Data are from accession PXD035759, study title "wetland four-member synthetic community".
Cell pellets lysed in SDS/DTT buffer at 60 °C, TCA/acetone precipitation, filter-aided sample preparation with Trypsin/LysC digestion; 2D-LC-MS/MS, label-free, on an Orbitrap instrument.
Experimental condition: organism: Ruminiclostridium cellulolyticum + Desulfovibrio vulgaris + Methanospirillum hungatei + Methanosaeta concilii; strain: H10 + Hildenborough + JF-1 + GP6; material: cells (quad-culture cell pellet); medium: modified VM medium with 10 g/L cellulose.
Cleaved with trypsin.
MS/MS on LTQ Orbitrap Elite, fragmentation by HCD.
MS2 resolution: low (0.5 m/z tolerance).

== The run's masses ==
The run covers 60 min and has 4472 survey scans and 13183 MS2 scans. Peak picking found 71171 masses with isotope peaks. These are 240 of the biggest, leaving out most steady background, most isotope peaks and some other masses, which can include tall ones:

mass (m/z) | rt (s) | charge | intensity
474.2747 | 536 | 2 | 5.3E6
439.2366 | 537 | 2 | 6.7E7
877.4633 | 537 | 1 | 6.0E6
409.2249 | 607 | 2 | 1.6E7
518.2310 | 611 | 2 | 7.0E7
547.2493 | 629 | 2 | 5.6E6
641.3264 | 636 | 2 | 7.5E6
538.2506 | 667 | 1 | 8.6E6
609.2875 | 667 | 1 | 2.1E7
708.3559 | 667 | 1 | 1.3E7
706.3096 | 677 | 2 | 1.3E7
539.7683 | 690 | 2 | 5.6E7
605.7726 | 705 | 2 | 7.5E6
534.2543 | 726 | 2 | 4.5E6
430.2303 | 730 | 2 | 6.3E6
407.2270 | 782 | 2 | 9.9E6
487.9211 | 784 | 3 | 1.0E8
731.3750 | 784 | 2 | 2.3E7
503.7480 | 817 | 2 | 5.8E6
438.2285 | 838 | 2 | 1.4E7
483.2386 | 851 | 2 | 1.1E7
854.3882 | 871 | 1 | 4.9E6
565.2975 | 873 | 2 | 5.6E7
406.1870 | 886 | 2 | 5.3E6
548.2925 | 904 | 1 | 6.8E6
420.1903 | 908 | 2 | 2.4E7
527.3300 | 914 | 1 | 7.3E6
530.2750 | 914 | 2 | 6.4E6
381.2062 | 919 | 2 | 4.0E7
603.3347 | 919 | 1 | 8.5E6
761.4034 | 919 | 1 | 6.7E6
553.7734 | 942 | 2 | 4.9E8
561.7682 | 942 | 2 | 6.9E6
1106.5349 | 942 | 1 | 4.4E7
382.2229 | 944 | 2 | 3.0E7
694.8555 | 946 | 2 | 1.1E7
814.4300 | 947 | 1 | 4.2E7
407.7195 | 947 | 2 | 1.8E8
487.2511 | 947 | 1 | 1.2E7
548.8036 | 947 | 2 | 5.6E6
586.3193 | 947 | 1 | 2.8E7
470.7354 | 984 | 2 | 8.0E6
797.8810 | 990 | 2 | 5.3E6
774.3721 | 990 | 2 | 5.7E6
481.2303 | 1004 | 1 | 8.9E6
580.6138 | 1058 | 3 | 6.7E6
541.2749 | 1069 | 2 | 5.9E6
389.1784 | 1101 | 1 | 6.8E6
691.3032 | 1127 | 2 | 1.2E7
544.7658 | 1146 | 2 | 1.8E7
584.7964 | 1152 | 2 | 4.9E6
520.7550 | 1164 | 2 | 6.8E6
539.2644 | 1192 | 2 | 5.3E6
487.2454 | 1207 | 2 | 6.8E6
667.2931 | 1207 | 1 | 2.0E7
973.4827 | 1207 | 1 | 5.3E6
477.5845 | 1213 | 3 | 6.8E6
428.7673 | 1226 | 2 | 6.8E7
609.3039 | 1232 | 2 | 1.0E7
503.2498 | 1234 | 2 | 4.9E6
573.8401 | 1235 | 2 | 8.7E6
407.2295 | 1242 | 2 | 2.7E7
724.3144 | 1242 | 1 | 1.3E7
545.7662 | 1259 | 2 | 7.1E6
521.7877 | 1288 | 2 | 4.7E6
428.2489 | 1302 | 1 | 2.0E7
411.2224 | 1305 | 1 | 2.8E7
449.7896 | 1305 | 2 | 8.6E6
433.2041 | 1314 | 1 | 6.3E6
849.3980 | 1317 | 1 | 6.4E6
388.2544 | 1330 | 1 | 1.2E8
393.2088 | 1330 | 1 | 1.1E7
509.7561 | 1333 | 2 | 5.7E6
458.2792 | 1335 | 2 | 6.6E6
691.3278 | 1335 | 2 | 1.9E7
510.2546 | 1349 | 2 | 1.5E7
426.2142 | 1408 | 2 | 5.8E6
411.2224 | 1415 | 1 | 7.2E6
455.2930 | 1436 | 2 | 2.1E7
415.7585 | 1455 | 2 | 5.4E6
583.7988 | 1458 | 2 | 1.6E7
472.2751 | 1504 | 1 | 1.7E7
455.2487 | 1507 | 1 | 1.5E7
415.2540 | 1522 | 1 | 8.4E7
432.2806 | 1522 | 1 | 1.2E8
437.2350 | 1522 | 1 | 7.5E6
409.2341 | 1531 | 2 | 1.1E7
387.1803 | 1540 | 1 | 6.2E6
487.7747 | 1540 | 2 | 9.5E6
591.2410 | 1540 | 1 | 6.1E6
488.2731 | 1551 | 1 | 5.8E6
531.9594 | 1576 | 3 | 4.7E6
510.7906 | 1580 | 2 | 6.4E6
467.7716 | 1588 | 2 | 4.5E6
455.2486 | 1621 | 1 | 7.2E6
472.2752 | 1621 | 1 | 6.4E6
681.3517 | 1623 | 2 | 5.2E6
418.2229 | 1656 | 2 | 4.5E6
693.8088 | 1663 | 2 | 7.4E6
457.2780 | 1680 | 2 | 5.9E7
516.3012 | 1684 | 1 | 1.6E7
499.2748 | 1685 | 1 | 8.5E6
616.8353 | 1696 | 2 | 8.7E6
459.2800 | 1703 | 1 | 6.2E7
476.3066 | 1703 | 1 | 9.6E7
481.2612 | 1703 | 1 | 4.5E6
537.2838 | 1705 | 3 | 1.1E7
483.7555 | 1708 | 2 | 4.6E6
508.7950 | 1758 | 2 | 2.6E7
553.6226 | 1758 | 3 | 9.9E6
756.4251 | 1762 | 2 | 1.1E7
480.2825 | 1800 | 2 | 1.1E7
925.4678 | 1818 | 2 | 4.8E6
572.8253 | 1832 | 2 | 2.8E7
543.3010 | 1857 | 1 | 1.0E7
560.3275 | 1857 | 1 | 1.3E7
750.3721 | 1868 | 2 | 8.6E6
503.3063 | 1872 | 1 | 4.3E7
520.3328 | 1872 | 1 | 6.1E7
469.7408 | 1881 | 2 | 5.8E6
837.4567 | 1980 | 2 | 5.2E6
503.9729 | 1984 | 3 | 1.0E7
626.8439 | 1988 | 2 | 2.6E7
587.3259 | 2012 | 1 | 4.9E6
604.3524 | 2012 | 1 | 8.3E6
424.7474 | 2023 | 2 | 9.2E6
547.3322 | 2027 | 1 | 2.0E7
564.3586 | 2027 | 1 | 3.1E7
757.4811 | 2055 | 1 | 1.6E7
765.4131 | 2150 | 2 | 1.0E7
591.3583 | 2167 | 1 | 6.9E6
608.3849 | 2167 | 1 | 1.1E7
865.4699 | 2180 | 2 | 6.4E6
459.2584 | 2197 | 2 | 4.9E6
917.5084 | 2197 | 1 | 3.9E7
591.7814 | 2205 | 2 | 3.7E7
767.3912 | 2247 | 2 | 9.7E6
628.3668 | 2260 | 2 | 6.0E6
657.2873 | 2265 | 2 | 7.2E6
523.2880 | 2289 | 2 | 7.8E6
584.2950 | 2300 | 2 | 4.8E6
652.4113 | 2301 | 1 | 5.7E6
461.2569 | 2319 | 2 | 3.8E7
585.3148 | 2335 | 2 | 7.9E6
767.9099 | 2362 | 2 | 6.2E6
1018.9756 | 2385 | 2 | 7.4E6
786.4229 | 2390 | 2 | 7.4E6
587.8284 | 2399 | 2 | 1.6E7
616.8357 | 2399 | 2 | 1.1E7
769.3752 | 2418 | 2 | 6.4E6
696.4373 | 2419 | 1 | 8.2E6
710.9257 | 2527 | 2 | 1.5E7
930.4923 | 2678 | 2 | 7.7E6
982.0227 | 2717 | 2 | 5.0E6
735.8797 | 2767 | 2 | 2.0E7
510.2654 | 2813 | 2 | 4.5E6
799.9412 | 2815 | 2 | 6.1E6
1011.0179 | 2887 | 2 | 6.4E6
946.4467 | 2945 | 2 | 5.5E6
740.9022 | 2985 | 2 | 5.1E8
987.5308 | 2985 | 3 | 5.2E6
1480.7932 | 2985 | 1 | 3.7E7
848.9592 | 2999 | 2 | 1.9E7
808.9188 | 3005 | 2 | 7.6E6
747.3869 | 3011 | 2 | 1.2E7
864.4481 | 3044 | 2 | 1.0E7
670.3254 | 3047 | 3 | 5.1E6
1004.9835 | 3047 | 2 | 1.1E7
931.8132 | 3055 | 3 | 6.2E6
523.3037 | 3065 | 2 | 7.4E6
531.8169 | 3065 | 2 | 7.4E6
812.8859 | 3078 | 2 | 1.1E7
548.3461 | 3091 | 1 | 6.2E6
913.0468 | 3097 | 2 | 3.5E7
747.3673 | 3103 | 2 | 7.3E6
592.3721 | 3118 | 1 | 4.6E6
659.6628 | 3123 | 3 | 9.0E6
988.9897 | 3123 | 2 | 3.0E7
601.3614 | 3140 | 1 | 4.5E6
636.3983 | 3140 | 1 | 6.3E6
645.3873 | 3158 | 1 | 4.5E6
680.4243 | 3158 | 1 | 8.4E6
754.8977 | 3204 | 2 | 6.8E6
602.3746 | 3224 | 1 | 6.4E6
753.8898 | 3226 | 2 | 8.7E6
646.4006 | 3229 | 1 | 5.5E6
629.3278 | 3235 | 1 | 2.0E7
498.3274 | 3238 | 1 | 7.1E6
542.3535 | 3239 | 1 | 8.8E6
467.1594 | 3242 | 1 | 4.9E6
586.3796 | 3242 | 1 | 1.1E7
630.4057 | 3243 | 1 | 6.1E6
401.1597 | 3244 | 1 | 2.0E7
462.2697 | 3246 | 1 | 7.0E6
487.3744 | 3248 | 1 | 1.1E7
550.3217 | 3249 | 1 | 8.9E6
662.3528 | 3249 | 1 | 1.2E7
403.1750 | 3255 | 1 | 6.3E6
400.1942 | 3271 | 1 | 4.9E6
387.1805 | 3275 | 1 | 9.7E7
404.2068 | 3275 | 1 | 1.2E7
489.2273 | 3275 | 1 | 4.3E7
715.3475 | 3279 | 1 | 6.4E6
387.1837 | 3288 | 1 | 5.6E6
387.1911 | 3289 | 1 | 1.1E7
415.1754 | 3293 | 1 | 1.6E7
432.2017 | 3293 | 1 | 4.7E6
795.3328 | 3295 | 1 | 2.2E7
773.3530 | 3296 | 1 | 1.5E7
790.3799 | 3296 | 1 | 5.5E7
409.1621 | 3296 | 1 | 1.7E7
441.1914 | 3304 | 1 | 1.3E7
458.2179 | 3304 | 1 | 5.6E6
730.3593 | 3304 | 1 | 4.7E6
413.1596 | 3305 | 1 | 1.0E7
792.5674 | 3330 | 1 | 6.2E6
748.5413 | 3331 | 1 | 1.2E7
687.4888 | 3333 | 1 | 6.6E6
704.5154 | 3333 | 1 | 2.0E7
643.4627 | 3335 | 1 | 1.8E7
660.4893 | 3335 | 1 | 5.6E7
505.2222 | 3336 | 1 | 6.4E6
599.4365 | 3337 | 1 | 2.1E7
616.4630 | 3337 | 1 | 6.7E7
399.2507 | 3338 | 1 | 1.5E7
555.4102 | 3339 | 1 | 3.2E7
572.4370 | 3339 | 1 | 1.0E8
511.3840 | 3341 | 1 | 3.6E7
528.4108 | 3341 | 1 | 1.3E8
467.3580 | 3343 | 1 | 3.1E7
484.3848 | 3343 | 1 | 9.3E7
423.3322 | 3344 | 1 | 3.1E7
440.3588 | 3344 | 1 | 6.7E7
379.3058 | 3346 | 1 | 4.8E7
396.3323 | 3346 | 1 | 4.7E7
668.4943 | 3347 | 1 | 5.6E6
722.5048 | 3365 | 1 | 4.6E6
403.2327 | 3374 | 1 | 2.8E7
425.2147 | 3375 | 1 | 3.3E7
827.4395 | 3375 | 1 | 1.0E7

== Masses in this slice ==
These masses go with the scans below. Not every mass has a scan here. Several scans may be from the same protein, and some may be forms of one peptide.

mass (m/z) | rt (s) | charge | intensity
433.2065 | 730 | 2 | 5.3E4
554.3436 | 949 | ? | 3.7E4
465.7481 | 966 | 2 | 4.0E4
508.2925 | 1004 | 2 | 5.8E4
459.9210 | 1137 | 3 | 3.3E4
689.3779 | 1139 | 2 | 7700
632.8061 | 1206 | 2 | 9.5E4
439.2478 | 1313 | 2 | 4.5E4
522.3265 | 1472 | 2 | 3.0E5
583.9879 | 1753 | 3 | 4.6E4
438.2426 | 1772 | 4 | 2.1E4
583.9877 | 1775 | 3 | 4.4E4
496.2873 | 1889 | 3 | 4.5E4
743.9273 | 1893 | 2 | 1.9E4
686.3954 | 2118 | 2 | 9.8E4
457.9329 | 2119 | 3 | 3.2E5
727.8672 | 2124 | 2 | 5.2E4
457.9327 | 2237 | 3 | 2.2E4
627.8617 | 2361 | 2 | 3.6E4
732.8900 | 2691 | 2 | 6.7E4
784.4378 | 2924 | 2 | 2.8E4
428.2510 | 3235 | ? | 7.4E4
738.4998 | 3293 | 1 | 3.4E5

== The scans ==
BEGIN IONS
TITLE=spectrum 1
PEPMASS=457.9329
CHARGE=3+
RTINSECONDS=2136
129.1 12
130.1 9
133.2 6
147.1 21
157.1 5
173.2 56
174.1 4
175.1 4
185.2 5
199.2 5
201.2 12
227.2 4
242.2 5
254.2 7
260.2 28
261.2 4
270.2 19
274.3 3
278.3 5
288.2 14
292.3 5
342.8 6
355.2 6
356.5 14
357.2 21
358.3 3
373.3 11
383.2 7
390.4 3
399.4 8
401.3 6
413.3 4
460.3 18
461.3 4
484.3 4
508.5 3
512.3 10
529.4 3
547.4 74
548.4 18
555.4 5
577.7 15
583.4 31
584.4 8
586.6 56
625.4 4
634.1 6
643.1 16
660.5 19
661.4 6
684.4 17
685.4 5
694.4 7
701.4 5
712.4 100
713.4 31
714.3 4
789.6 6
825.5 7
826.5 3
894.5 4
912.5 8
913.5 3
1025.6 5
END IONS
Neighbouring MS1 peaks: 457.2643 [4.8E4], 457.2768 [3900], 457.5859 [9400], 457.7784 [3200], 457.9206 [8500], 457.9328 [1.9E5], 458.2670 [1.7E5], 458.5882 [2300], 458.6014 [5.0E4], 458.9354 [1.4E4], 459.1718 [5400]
Explained peaks:
m/z 129.1: y1-H2O
m/z 147.1: y1
m/z 173.2: a2
m/z 201.2: b2
m/z 242.2: y2-H2O
m/z 260.2: y2
m/z 274.3: y5^2
m/z 292.3: b5^2
m/z 357.2: b3
m/z 358.3: b3 M+1
m/z 373.3: y3
m/z 413.3: b7^2
m/z 460.3: y4
m/z 461.3: y4 M+1
m/z 508.5: y9^2
m/z 529.4: y5-H2O
m/z 547.4: y5
m/z 548.4: y5 M+1
m/z 555.4: a5
m/z 583.4: b5
m/z 584.4: b5 M+1
m/z 586.6: y10^2
m/z 643.1: y11^2
m/z 660.5: y6
m/z 661.4: y6 M+1
m/z 684.4: a6
m/z 694.4: b6-H2O
m/z 712.4: b6
m/z 713.4: b6 M+1
m/z 789.6: y7
m/z 825.5: b7
m/z 826.5: b7 M+1
m/z 894.5: b8-H2O
m/z 912.5: b8
m/z 913.5: b8 M+1
Candidate: SLRPEEISSIIK
P(correct): 99%
Protein: ATP synthase subunit alpha (atpA, B8I577)

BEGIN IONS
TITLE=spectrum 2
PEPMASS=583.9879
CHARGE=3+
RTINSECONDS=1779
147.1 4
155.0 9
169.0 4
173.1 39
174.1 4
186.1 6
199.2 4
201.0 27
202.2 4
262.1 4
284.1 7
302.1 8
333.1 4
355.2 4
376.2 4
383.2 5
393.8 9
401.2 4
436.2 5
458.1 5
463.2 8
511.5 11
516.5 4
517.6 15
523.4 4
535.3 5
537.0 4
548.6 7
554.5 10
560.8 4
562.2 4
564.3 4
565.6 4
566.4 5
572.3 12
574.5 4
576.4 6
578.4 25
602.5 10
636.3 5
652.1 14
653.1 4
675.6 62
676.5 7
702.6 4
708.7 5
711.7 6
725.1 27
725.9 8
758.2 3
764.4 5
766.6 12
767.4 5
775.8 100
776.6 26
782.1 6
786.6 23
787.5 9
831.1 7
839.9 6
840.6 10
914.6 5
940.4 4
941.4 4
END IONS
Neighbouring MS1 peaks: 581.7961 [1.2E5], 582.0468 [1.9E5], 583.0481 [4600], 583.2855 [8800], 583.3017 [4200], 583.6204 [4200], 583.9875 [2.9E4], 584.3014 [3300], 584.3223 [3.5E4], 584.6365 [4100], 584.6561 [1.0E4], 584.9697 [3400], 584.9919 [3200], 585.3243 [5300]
Explained peaks:
m/z 147.1: y1
m/z 173.1: a2
m/z 201.0: b2
m/z 262.1: y2
m/z 284.1: b3-H2O
m/z 302.1: b3
m/z 376.2: y3
m/z 393.8: y7^2
m/z 401.2: b4
m/z 463.2: y4
m/z 517.6: y14^3
m/z 576.4: y5
m/z 578.4: prec-H2O^3
m/z 675.6: y12^2
m/z 725.1: y13^2
m/z 766.6: y14-H2O^2
m/z 775.8: y14^2
m/z 786.6: y7
m/z 787.5: y7 M+1
m/z 914.6: y8
Candidate: AETVGQHLKPLLSNDK
P(correct): 99%
Protein: Mannitol dehydrogenase domain protein (Ccel_0139, B8I4H3)

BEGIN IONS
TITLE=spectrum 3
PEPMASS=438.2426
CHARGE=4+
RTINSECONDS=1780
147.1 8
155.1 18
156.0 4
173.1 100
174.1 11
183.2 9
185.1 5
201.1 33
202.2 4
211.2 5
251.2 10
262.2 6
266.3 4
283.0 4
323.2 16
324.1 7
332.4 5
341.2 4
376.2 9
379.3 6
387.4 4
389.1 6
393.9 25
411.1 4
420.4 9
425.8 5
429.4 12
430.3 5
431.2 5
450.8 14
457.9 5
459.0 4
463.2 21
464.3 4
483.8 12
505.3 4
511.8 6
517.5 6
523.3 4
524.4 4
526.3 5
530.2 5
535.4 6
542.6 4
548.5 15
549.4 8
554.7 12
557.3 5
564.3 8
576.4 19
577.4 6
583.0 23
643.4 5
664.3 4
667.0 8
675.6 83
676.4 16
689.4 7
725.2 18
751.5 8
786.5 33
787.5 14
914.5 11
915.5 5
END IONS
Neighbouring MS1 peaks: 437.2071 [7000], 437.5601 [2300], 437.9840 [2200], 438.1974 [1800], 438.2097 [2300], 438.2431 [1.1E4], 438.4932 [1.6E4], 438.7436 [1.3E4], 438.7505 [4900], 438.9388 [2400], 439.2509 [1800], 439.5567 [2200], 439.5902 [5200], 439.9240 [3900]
The same neutral mass as scan 2, in a different charge state and at about the same time. Shared peaks include scan 2's y3, y4, y5, y7, y7^2, y8, y12^2 and y13^2.
Explained peaks:
m/z 147.1: y1
m/z 173.1: a2
m/z 183.2: b2-H2O
m/z 201.1: b2
m/z 262.2: y2
m/z 376.2: y3
m/z 393.9: y7^2
m/z 450.8: y12^3
m/z 457.9: y8^2
m/z 463.2: y4
m/z 464.3: y4 M+1
m/z 483.8: y13^3
m/z 576.4: y5
m/z 577.4: y5 M+1
m/z 583.0: y10^2
m/z 675.6: y12^2
m/z 689.4: y6
m/z 725.2: y13^2
m/z 786.5: y7
m/z 787.5: y7 M+1
m/z 914.5: y8
m/z 915.5: y8 M+1
Candidate: AETVGQHLKPLLSNDK
P(correct): 99%
Protein: Mannitol dehydrogenase domain protein (Ccel_0139, B8I4H3)

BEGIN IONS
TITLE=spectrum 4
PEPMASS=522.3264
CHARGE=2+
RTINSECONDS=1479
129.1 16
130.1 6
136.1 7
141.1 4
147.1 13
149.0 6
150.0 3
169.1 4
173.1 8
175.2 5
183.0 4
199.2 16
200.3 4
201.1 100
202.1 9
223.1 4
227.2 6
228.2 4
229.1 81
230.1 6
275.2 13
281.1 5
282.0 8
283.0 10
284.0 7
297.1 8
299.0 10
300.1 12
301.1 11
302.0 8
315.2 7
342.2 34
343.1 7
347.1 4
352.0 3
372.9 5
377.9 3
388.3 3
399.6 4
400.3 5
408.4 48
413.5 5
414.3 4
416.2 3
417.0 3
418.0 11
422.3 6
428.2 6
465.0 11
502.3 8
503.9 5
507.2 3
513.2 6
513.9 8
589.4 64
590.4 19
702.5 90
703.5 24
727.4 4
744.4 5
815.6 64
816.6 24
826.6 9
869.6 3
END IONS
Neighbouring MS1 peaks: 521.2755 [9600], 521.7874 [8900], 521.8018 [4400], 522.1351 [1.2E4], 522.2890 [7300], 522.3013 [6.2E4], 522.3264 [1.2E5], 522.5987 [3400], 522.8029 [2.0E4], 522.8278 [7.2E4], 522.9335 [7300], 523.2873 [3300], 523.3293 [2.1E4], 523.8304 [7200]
Explained peaks:
m/z 129.1: y1-H2O
m/z 147.1: y1
m/z 201.1: a2
m/z 229.1: b2
m/z 275.2: y2
m/z 342.2: b3
m/z 388.3: y3
m/z 408.4: y7^2
m/z 465.0: y8^2
m/z 502.3: y4
m/z 589.4: y5
m/z 590.4: y5 M+1
m/z 702.5: y6
m/z 703.5: y6 M+1
m/z 815.6: y7
m/z 816.6: y7 M+1
m/z 869.6: a8
Candidate: DLLISNIKK
P(correct): 99%
Protein: Quinolinate synthase (nadA, B8I2A5)

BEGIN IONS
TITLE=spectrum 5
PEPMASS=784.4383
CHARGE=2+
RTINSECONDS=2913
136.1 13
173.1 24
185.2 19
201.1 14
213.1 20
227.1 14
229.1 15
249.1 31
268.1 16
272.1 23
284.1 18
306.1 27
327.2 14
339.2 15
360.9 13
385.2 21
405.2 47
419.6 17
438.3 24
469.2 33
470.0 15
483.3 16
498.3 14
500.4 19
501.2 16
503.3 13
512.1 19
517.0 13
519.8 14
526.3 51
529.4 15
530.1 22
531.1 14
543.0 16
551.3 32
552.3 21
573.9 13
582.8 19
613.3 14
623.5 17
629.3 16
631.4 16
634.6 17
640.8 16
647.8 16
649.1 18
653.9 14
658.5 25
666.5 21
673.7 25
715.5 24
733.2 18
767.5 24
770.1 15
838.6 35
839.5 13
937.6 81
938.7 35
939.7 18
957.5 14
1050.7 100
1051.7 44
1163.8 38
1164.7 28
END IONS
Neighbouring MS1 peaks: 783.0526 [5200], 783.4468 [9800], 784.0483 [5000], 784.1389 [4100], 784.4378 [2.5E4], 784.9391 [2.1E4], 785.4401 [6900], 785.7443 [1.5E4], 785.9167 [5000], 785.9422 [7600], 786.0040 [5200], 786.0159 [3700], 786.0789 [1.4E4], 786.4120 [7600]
Explained peaks:
m/z 249.1: y2
m/z 306.1: y3
m/z 405.2: y4
m/z 469.2: b10^2
m/z 483.3: b5-NH3
m/z 500.4: b5
m/z 613.3: y6-H2O
m/z 631.4: y6
m/z 767.5: b8
m/z 838.6: b9
m/z 839.5: b9 M+1
m/z 937.6: b10
m/z 938.7: b10 M+1
m/z 1050.7: b11
m/z 1051.7: b11 M+1
m/z 1163.8: b12
m/z 1164.7: b12 M+1
Candidate: SKGINPGLAVIIVGDD
P(correct): 99%
Protein: Bifunctional protein FolD (folD, B8I761)

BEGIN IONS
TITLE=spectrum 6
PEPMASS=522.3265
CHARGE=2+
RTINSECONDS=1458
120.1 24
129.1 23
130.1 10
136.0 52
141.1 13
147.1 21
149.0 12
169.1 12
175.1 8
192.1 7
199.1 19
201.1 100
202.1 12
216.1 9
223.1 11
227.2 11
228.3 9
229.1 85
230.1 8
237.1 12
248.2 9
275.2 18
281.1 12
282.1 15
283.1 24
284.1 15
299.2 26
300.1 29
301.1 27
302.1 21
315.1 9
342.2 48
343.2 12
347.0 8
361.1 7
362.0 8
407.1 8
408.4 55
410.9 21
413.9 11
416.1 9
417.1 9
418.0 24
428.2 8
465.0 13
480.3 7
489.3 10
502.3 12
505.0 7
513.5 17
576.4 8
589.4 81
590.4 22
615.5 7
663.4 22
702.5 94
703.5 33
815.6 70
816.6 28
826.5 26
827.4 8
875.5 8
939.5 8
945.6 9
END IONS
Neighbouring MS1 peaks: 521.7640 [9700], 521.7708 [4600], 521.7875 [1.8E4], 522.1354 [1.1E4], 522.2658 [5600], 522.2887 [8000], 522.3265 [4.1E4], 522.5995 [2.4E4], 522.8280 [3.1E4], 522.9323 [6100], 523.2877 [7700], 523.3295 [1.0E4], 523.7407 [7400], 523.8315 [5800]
Same precursor as scan 4 and at about the same time. The peaks in common include scan 4's y1, y2, y4, y5, y6, y7, y7^2 and y8^2.
Explained peaks:
m/z 147.1: y1
m/z 201.1: a2
m/z 229.1: b2
m/z 275.2: y2
m/z 342.2: b3
m/z 408.4: y7^2
m/z 465.0: y8^2
m/z 502.3: y4
m/z 513.5: prec-H2O^2
m/z 589.4: y5
m/z 590.4: y5 M+1
m/z 702.5: y6
m/z 703.5: y6 M+1
m/z 815.6: y7
m/z 816.6: y7 M+1
Candidate: DLLISNIKK
P(correct): 99%
Protein: Quinolinate synthase (nadA, B8I2A5)

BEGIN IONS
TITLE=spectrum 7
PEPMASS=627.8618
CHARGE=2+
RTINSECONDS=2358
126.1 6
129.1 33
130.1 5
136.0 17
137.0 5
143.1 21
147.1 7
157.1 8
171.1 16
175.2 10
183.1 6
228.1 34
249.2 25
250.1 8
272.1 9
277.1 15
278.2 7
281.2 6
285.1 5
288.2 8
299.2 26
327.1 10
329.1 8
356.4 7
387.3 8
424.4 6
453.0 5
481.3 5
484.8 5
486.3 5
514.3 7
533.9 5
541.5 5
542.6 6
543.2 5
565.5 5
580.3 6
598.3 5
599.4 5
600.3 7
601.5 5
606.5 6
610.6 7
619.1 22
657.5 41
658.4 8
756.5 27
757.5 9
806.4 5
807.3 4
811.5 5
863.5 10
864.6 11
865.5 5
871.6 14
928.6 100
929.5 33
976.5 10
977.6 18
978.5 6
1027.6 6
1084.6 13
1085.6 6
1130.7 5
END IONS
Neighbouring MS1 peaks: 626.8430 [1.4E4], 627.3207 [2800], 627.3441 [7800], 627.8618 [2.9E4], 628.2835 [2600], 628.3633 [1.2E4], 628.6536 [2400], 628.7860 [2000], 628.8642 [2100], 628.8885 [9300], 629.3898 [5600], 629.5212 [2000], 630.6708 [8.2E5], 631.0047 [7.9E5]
Explained peaks:
m/z 143.1: a2
m/z 157.1: y1-H2O
m/z 171.1: b2
m/z 175.2: y1
m/z 228.1: b3
m/z 288.2: y2
m/z 299.2: a4
m/z 327.1: b4
m/z 329.1: y6^2
m/z 356.4: a5
m/z 387.3: y3
m/z 481.3: b6-H2O
m/z 486.3: y4
m/z 580.3: b7-H2O
m/z 598.3: b7
m/z 599.4: y12^2
m/z 600.3: y5
m/z 619.1: prec-H2O^2
m/z 657.5: y6
m/z 658.4: y6 M+1
m/z 756.5: y7
m/z 757.5: y7 M+1
m/z 871.6: y8
m/z 928.6: y9
m/z 929.5: y9 M+1
m/z 1027.6: y10
m/z 1084.6: y11
m/z 1085.6: y11 M+1
Candidate: GLGVGDVGNVVLR
P(correct): 99%
Protein: Ribonuclease J (rnj, B8I2Y0)

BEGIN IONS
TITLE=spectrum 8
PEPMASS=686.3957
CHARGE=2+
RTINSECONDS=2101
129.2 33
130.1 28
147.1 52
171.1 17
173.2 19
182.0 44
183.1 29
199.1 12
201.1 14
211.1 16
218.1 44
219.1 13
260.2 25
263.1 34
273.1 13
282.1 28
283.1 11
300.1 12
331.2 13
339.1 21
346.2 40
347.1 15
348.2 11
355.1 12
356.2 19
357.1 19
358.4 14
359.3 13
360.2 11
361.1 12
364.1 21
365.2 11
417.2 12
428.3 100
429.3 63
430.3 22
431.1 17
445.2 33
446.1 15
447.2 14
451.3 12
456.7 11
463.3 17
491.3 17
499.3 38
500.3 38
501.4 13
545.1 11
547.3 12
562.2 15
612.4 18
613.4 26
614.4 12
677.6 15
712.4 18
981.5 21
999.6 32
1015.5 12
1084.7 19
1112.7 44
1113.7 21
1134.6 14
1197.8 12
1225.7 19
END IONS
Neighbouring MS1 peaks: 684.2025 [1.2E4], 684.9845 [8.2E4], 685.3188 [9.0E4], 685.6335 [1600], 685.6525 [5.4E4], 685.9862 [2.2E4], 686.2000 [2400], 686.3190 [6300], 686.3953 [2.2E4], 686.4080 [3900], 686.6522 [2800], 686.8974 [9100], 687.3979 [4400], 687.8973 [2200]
The same neutral mass as scan 1, in a different charge state. The peaks in common include scan 1's b2, b3, b6, y1, y2 and y5.
Explained peaks:
m/z 129.2: y1-H2O
m/z 147.1: y1
m/z 173.2: a2
m/z 201.1: b2
m/z 260.2: y2
m/z 339.1: b3-H2O
m/z 356.2: y3-NH3
m/z 357.1: b3
m/z 547.3: y5
m/z 677.6: prec-H2O^2
m/z 712.4: b6
m/z 981.5: b9-H2O
m/z 999.6: b9
m/z 1015.5: y9
m/z 1112.7: b10
m/z 1113.7: b10 M+1
m/z 1225.7: b11
Candidate: SLRPEEISSIIK
P(correct): 99%
Protein: ATP synthase subunit alpha (atpA, B8I577)

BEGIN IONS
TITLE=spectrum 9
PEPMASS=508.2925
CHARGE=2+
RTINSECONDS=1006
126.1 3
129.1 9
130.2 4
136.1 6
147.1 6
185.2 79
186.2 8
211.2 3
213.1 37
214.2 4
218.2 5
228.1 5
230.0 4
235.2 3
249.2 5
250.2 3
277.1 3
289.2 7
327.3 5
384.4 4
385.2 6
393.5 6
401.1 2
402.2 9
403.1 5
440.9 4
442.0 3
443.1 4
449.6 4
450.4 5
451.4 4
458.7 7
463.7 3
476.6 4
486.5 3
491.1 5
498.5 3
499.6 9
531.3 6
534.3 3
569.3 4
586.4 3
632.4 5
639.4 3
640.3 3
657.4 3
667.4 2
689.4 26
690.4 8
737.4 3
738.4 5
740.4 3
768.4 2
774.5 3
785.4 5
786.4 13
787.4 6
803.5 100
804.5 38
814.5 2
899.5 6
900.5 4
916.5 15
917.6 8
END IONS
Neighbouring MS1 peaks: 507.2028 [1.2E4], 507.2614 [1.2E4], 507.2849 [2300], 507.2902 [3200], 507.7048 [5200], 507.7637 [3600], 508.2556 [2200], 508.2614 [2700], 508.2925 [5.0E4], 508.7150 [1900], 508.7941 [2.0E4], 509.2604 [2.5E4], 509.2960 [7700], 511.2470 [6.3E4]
Explained peaks:
m/z 129.1: y1-H2O
m/z 147.1: y1
m/z 185.2: a2
m/z 213.1: b2
m/z 218.2: y2
m/z 289.2: y3
m/z 327.3: b3
m/z 402.2: y4
m/z 499.6: prec-H2O^2
m/z 531.3: y5
m/z 632.4: y6
m/z 689.4: y7
m/z 690.4: y7 M+1
m/z 785.4: y8-H2O
m/z 786.4: y8-NH3
m/z 787.4: y8-NH3 M+1
m/z 803.5: y8
m/z 804.5: y8 M+1
m/z 899.5: y9-NH3
m/z 916.5: y9
m/z 917.6: y9 M+1
Candidate: VLNGTELAAK
P(correct): 99%
Protein: Bifunctional protein FolD (folD, B8I761)

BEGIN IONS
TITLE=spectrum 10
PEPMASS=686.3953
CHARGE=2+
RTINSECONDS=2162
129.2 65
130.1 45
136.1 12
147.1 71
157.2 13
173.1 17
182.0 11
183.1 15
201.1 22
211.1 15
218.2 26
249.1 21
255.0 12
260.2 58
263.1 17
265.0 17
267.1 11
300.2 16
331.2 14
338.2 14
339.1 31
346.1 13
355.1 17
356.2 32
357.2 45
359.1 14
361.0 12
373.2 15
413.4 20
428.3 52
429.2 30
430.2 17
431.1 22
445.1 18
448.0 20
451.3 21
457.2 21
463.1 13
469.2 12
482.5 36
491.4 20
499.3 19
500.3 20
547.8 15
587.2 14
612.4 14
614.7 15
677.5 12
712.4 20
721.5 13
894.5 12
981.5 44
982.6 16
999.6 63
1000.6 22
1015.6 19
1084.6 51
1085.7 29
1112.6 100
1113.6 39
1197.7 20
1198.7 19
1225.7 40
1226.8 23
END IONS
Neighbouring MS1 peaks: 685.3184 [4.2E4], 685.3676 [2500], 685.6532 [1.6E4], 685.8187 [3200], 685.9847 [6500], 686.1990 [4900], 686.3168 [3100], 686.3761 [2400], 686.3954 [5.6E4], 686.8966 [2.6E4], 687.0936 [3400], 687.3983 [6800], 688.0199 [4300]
The same precursor as scan 8. The peaks in common include that scan's b3, b6, b9, b10, b11, y1, y2 and y9.
Explained peaks:
m/z 129.2: y1-H2O
m/z 147.1: y1
m/z 173.1: a2
m/z 183.1: b2-H2O
m/z 201.1: b2
m/z 260.2: y2
m/z 357.2: b3
m/z 373.2: y3
m/z 413.4: b7^2
m/z 677.5: prec-H2O^2
m/z 712.4: b6
m/z 894.5: b8-H2O
m/z 981.5: b9-H2O
m/z 982.6: b9-H2O M+1
m/z 999.6: b9
m/z 1000.6: b9 M+1
m/z 1015.6: y9
m/z 1112.6: b10
m/z 1113.6: b10 M+1
m/z 1197.7: a11
m/z 1225.7: b11
m/z 1226.8: b11 M+1
Candidate: SLRPEEISSIIK
P(correct): 99%
Protein: ATP synthase subunit alpha (atpA, B8I577)

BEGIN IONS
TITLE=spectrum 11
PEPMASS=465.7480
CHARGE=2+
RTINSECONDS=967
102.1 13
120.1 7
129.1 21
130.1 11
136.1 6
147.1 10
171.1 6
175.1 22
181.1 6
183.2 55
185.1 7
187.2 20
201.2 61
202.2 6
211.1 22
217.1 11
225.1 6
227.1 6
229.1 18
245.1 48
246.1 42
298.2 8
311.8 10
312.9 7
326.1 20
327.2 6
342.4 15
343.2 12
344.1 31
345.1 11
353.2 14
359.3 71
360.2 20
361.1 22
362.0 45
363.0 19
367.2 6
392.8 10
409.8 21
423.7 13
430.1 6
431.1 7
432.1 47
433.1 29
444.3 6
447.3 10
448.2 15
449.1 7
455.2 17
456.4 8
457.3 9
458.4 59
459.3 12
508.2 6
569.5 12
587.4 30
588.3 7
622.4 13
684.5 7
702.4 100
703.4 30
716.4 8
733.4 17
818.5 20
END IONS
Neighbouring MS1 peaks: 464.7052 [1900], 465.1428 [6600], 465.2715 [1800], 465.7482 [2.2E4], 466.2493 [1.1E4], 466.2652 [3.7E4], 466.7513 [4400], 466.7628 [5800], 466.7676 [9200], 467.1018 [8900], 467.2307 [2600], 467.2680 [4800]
Explained peaks:
m/z 102.1: a1
m/z 175.1: y1
m/z 201.2: a2
m/z 211.1: b2-H2O
m/z 229.1: b2
m/z 326.1: b3-H2O
m/z 344.1: b3
m/z 359.3: y3
m/z 360.2: y3 M+1
m/z 455.2: b4-H2O
m/z 458.4: y4
m/z 459.3: y4 M+1
m/z 587.4: y5
m/z 588.3: y5 M+1
m/z 684.5: y6-H2O
m/z 702.4: y6
m/z 703.4: y6 M+1
Candidate: EVDEVIAR
P(correct): 99%
Protein: Trigger factor (tig, Q72CE9, Nitratidesulfovibrio vulgaris)

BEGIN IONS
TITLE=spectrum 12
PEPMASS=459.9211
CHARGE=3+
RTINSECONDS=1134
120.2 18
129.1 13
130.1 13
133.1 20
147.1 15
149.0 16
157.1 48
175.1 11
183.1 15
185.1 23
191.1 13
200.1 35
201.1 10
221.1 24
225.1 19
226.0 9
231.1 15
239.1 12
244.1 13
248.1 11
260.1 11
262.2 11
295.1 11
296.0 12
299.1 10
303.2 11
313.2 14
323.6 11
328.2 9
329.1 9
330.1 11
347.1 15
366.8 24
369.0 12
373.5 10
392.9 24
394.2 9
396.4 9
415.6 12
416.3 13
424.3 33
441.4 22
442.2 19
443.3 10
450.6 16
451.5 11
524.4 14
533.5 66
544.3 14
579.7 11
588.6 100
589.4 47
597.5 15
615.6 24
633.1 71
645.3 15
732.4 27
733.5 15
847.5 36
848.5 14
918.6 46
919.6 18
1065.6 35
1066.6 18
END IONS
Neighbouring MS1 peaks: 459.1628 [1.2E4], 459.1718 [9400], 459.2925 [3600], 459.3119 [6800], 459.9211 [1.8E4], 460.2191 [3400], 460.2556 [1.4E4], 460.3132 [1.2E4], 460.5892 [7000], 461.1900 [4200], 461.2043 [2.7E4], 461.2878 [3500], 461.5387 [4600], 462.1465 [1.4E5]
Explained peaks:
m/z 120.2: imm F
m/z 129.1: y1-H2O
m/z 130.1: y1-NH3
m/z 147.1: y1
m/z 157.1: a2 or b3^2
m/z 185.1: b2
m/z 303.2: y2
m/z 313.2: b3
m/z 366.8: y6^2
m/z 416.3: y3
m/z 424.3: y7^2
m/z 533.5: y9^2
m/z 544.3: y4
m/z 597.5: y10^2
m/z 633.1: y11^2
m/z 645.3: y5
m/z 732.4: y6
m/z 847.5: y7
m/z 848.5: y7 M+1
m/z 918.6: y8
m/z 919.6: y8 M+1
m/z 1065.6: y9
m/z 1066.6: y9 M+1
Candidate: IAQFADSTQLRK
P(correct): 99%
Protein: Uncharacterized protein (Ccel_3101, B8I067)

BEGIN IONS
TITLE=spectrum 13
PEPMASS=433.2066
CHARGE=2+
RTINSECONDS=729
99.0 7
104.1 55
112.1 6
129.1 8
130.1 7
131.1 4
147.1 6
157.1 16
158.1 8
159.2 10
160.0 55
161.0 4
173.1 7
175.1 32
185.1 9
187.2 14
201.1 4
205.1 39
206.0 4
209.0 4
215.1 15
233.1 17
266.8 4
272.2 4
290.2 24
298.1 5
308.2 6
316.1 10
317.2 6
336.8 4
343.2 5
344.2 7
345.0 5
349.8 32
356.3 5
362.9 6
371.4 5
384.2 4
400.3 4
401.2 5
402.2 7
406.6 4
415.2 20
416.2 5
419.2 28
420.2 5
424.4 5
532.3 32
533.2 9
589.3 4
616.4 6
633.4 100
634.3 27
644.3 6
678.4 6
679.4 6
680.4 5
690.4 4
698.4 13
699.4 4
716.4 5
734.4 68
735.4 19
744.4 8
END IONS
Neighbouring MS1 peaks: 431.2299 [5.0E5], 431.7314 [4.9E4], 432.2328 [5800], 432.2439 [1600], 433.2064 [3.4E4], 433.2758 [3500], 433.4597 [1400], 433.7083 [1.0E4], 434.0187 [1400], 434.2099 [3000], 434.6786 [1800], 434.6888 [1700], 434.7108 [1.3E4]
Explained peaks:
m/z 157.1: y1-H2O
m/z 175.1: y1
m/z 205.1: a2
m/z 215.1: b2-H2O
m/z 233.1: b2
m/z 272.2: y2-H2O
m/z 290.2: y2
m/z 316.1: b3-H2O
m/z 401.2: y3-H2O
m/z 402.2: y3-NH3
m/z 419.2: y3
m/z 420.2: y3 M+1
m/z 532.3: y4
m/z 533.2: y4 M+1
m/z 616.4: y5-NH3
m/z 633.4: y5
m/z 634.3: y5 M+1
m/z 716.4: y6-H2O
m/z 734.4: y6
m/z 735.4: y6 M+1
Candidate: MTTLEDR
P(correct): 95%
Protein: Tryptophanase (tnaA, Q729Z3, Nitratidesulfovibrio vulgaris)

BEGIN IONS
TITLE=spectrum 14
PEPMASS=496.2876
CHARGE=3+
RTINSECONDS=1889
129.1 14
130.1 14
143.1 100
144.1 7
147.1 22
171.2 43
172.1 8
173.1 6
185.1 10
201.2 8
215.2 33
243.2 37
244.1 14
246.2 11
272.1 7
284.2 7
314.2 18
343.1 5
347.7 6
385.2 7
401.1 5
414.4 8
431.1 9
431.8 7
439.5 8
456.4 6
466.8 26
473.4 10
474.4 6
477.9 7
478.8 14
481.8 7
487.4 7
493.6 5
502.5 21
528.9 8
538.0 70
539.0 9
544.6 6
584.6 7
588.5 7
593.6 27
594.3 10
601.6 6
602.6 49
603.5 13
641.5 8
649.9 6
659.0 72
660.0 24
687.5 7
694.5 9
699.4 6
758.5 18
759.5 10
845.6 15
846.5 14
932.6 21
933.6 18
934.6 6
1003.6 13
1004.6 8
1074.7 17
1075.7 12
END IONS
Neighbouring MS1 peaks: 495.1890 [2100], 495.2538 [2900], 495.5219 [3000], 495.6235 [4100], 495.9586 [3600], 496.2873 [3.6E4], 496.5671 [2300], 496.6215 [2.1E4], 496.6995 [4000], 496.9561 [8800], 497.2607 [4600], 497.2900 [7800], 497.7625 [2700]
Explained peaks:
m/z 129.1: y1-H2O
m/z 143.1: a2
m/z 147.1: y1
m/z 171.2: b2
m/z 246.2: y2
m/z 284.2: b3
m/z 414.4: y8-H2O^2
m/z 466.8: y9^2
m/z 473.4: y4
m/z 502.5: y10^2
m/z 528.9: y11-H2O^2
m/z 538.0: y11^2
m/z 588.5: y5
m/z 593.6: y12-H2O^2
m/z 602.6: y12^2
m/z 649.9: y13-H2O^2
m/z 659.0: y13^2
m/z 699.4: y14-H2O^2
m/z 758.5: y7
m/z 759.5: y7 M+1
m/z 845.6: y8
m/z 932.6: y9
m/z 1003.6: y10
m/z 1004.6: y10 M+1
m/z 1074.7: y11
m/z 1075.7: y11 M+1
Candidate: AVLEAASSGLDKVVK
P(correct): 99%
Protein: Endoribonuclease, L-PSP family (DVU_2203, Q729Z4, Nitratidesulfovibrio vulgaris)

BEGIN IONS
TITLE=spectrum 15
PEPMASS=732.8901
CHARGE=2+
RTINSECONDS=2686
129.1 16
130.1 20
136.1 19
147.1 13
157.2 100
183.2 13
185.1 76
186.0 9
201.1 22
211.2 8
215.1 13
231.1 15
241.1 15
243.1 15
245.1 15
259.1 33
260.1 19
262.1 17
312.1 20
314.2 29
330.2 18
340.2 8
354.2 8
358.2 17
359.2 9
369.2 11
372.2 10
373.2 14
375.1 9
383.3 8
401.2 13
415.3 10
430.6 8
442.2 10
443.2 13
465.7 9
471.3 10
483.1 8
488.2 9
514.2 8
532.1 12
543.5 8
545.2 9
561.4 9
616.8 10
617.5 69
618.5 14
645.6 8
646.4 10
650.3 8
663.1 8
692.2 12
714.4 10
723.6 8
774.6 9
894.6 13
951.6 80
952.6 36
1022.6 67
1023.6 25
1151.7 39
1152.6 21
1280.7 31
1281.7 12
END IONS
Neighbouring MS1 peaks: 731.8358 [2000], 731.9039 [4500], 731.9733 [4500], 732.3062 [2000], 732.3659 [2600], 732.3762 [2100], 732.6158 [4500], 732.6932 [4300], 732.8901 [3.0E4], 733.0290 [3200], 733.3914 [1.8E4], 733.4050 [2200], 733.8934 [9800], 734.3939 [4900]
Explained peaks:
m/z 129.1: y1-H2O
m/z 136.1: imm Y
m/z 147.1: y1
m/z 157.2: a2
m/z 185.1: b2
m/z 314.2: b3
m/z 373.2: y3
m/z 415.3: a4
m/z 443.2: b4
m/z 514.2: b5
m/z 617.5: y5
m/z 618.5: y5 M+1
m/z 714.4: y6-NH3
m/z 894.6: y7
m/z 951.6: y8
m/z 952.6: y8 M+1
m/z 1022.6: y9
m/z 1023.6: y9 M+1
m/z 1151.7: y10
m/z 1152.6: y10 M+1
m/z 1280.7: y11
m/z 1281.7: y11 M+1
Candidate: ALEEAGYNPFLLK
P(correct): 99%
Protein: Tryptophanase (tnaA, Q729Z3, Nitratidesulfovibrio vulgaris)

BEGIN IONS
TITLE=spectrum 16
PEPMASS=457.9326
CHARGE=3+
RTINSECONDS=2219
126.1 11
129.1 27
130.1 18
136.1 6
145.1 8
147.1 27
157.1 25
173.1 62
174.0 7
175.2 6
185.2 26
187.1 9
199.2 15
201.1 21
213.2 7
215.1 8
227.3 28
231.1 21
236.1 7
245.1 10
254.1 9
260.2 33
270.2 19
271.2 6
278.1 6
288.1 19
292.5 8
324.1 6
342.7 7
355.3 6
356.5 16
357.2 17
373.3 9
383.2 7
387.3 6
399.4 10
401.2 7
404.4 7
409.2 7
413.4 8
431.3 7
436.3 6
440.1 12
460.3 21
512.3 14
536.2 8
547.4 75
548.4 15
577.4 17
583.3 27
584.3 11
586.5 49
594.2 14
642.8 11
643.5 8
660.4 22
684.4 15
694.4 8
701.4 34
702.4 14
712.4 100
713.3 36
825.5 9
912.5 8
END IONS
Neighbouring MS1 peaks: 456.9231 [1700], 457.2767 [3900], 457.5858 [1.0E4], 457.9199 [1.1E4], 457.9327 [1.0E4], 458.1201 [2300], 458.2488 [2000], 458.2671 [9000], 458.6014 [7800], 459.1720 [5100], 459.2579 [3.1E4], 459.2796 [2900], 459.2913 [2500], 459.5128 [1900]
The same neutral mass as scan 10, at another charge. The peaks in common include scan 10's b2, b3, b6, b7^2, y1, y2 and y3.
Explained peaks:
m/z 129.1: y1-H2O
m/z 147.1: y1
m/z 173.1: a2
m/z 201.1: b2
m/z 260.2: y2
m/z 355.3: y3-H2O
m/z 357.2: b3
m/z 373.3: y3
m/z 404.4: b7-H2O^2
m/z 413.4: b7^2
m/z 436.3: b4-H2O
m/z 460.3: y4
m/z 547.4: y5
m/z 548.4: y5 M+1
m/z 577.4: y10-H2O^2
m/z 583.3: b5
m/z 584.3: b5 M+1
m/z 586.5: y10^2
m/z 642.8: y11^2
m/z 660.4: y6
m/z 694.4: b6-H2O
m/z 712.4: b6
m/z 713.3: b6 M+1
m/z 825.5: b7
m/z 912.5: b8
Candidate: SLRPEEISSIIK
P(correct): 99%
Protein: ATP synthase subunit alpha (atpA, B8I577)

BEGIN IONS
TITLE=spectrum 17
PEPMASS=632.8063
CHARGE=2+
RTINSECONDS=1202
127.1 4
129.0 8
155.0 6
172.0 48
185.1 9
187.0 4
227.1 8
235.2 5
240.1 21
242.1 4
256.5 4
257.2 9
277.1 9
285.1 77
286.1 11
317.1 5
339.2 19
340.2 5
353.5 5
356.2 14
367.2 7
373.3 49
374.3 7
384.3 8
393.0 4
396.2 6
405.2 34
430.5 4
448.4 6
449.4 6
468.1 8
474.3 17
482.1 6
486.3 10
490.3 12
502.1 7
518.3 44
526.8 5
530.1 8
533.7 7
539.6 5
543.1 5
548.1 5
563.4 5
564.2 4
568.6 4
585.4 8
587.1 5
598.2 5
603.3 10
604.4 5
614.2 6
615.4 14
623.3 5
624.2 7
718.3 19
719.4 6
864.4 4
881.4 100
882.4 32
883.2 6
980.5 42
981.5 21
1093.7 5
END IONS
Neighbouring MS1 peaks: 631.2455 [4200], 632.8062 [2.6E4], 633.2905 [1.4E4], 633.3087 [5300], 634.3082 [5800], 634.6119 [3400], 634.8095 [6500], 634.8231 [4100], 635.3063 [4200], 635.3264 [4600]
Explained peaks:
m/z 129.0: y1-H2O
m/z 155.0: b2-NH3
m/z 172.0: b2
m/z 257.2: a3
m/z 285.1: b3
m/z 356.2: y3-NH3 or a4
m/z 367.2: b4-NH3
m/z 373.3: y3
m/z 374.3: y3 M+1
m/z 384.3: b4
m/z 474.3: y4
m/z 585.4: y5-H2O
m/z 603.3: y5
m/z 718.3: y6
m/z 719.4: y6 M+1
m/z 881.4: y7
m/z 882.4: y7 M+1
m/z 980.5: y8
m/z 981.5: y8 M+1
m/z 1093.7: y9
Candidate: GNLVYDETPEK
P(correct): 99%
Protein: Homocysteine S-methyltransferase (Ccel_1861, B8I366)

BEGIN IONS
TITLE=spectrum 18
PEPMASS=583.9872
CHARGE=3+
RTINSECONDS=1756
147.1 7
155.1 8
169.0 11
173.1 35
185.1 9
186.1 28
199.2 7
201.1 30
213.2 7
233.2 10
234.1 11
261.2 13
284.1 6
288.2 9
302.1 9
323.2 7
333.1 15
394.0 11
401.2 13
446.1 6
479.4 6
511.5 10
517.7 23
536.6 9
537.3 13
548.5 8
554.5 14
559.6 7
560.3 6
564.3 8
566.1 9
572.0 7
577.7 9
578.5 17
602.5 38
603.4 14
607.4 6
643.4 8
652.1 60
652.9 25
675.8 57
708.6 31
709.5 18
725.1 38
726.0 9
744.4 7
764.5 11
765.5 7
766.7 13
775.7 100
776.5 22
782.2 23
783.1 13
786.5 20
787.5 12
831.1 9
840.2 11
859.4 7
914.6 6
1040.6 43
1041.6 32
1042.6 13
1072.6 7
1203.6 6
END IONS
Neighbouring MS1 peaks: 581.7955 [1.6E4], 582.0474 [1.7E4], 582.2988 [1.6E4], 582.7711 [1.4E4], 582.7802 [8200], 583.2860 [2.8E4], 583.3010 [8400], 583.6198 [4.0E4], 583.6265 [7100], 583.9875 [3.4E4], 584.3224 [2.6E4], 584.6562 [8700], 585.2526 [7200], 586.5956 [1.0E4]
The same neutral mass as scan 3, at another charge and at about the same time. The peaks in common include that scan's b2, y1, y7, y7^2, y8, y12^2 and y13^2.
Explained peaks:
m/z 147.1: y1
m/z 173.1: a2
m/z 201.1: b2
m/z 284.1: b3-H2O
m/z 302.1: b3
m/z 394.0: y7^2
m/z 401.2: b4
m/z 446.1: y4-NH3
m/z 517.7: y14^3
m/z 675.8: y12^2
m/z 725.1: y13^2
m/z 766.7: y14-H2O^2
m/z 775.7: y14^2
m/z 786.5: y7
m/z 787.5: y7 M+1
m/z 831.1: y15-H2O^2
m/z 840.2: y15^2
m/z 914.6: y8
Candidate: AETVGQHLKPLLSNDK
P(correct): 99%
Protein: Mannitol dehydrogenase domain protein (Ccel_0139, B8I4H3)

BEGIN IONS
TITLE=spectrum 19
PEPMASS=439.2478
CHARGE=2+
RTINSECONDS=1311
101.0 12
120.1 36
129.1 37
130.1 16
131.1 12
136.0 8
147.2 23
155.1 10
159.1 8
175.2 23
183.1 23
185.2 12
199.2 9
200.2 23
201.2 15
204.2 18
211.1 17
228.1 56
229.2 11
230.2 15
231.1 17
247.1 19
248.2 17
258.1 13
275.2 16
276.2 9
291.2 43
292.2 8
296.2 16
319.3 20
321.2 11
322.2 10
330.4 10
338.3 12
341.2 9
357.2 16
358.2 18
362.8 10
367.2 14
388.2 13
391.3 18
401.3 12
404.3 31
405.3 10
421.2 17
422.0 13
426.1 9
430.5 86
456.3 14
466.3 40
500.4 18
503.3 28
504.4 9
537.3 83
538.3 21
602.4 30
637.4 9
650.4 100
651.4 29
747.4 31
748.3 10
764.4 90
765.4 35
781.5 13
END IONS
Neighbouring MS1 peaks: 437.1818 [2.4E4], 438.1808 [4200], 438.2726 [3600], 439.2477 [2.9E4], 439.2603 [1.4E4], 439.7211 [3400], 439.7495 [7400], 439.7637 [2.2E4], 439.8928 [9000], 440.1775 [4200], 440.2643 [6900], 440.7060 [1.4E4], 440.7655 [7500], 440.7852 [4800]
Explained peaks:
m/z 136.0: imm Y
m/z 175.2: y1
m/z 200.2: a2
m/z 211.1: b2-NH3
m/z 228.1: b2
m/z 321.2: y2-NH3
m/z 338.3: y2
m/z 341.2: b3
m/z 430.5: prec-H2O^2
m/z 466.3: y3
m/z 537.3: y4
m/z 538.3: y4 M+1
m/z 650.4: y5
m/z 651.4: y5 M+1
m/z 764.4: y6
m/z 765.4: y6 M+1
Candidate: INLAQYR
P(correct): 99%
Protein: ATP synthase subunit alpha (atpA, B8I577)

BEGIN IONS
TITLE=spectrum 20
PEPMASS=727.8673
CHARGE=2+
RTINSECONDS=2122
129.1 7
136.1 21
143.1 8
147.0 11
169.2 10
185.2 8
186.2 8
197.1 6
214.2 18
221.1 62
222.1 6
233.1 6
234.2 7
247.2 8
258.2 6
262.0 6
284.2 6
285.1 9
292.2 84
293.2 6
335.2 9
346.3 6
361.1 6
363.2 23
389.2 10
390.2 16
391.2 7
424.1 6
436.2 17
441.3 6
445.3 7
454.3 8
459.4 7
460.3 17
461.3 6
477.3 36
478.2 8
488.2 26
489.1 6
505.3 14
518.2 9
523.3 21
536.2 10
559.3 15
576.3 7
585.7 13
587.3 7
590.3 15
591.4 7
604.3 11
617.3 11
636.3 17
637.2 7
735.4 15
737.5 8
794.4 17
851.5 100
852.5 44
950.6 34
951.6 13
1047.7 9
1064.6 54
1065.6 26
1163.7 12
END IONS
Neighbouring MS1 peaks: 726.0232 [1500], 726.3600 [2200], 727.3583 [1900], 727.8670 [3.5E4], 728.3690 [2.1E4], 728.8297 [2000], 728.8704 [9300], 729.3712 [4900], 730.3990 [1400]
Explained peaks:
m/z 129.1: y1-H2O
m/z 147.0: y1
m/z 221.1: b2
m/z 258.2: y2-H2O
m/z 292.2: b3
m/z 363.2: a4
m/z 390.2: y3
m/z 459.4: y4-H2O
m/z 460.3: y4-NH3
m/z 461.3: y4-NH3 M+1
m/z 477.3: y4
m/z 478.2: y4 M+1
m/z 488.2: b5-NH3
m/z 489.1: b5-NH3 M+1
m/z 505.3: b5
m/z 576.3: a6
m/z 587.3: b6-NH3
m/z 590.3: y5
m/z 591.4: y5 M+1
m/z 604.3: b6
m/z 737.5: y6
m/z 794.4: y7
m/z 851.5: y8
m/z 852.5: y8 M+1
m/z 950.6: y9
m/z 951.6: y9 M+1
m/z 1064.6: y10
m/z 1065.6: b11
m/z 1163.7: y11
Candidate: YGAVNVGGFISNEK
P(correct): 99%
Protein: Homocysteine S-methyltransferase (Ccel_1861, B8I366)

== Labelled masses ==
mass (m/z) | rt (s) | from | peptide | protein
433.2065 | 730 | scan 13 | MTTLEDR | tnaA
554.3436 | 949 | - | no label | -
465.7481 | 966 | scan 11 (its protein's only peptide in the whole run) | EVDEVIAR | tig (rests on one peptide)
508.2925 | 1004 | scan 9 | VLNGTELAAK | folD
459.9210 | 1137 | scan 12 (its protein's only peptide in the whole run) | IAQFADSTQLRK | Uncharacterized protein (B8I067) (rests on one peptide)
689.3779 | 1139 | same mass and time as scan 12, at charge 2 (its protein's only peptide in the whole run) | IAQFADSTQLRK | Uncharacterized protein (B8I067) (rests on one peptide)
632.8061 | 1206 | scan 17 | GNLVYDETPEK | Homocysteine S-methyltransferase (B8I366)
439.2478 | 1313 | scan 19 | INLAQYR | atpA
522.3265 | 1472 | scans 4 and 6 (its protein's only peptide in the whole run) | DLLISNIKK | nadA (rests on one peptide)
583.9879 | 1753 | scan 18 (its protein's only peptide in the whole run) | AETVGQHLKPLLSNDK | Mannitol dehydrogenase domain protein (B8I4H3) (rests on one peptide)
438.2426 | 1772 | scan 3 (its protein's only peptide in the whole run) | AETVGQHLKPLLSNDK | Mannitol dehydrogenase domain protein (B8I4H3) (rests on one peptide)
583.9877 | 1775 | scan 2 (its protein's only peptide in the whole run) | AETVGQHLKPLLSNDK | Mannitol dehydrogenase domain protein (B8I4H3) (rests on one peptide)
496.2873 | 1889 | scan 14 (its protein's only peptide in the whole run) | AVLEAASSGLDKVVK | Endoribonuclease, L-PSP family (Q729Z4) (rests on one peptide)
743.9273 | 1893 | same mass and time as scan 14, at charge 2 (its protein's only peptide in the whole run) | AVLEAASSGLDKVVK | Endoribonuclease, L-PSP family (Q729Z4) (rests on one peptide)
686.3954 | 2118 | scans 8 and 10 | SLRPEEISSIIK | atpA
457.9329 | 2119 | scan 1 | SLRPEEISSIIK | atpA
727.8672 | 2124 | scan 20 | YGAVNVGGFISNEK | Homocysteine S-methyltransferase (B8I366)
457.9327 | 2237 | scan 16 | SLRPEEISSIIK | atpA
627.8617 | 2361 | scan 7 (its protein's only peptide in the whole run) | GLGVGDVGNVVLR | rnj (rests on one peptide)
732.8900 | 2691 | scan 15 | ALEEAGYNPFLLK | tnaA
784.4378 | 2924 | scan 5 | SKGINPGLAVIIVGDD | folD
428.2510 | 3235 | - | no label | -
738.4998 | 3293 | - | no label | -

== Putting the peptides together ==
- Scans 1, 8, 10, 16 and 19: 2 peptides of ATP synthase subunit alpha (atpA, B8I577). These scans cover residues 5-16 and 388-394 of its 505 residues.
- Scans 5 and 9: 2 peptides of Bifunctional protein FolD (folD, B8I761). These scans cover residues 5-14 and 28-43 of its 284 residues.
- Scans 13 and 15: 2 peptides of Tryptophanase (tnaA, Q729Z3, Nitratidesulfovibrio vulgaris). These scans cover residues 18-24 and 27-39 of its 462 residues.
- Scans 17 and 20: 2 peptides of Homocysteine S-methyltransferase (Ccel_1861, B8I366). These scans cover residues 240-250 and 421-434 of its 434 residues.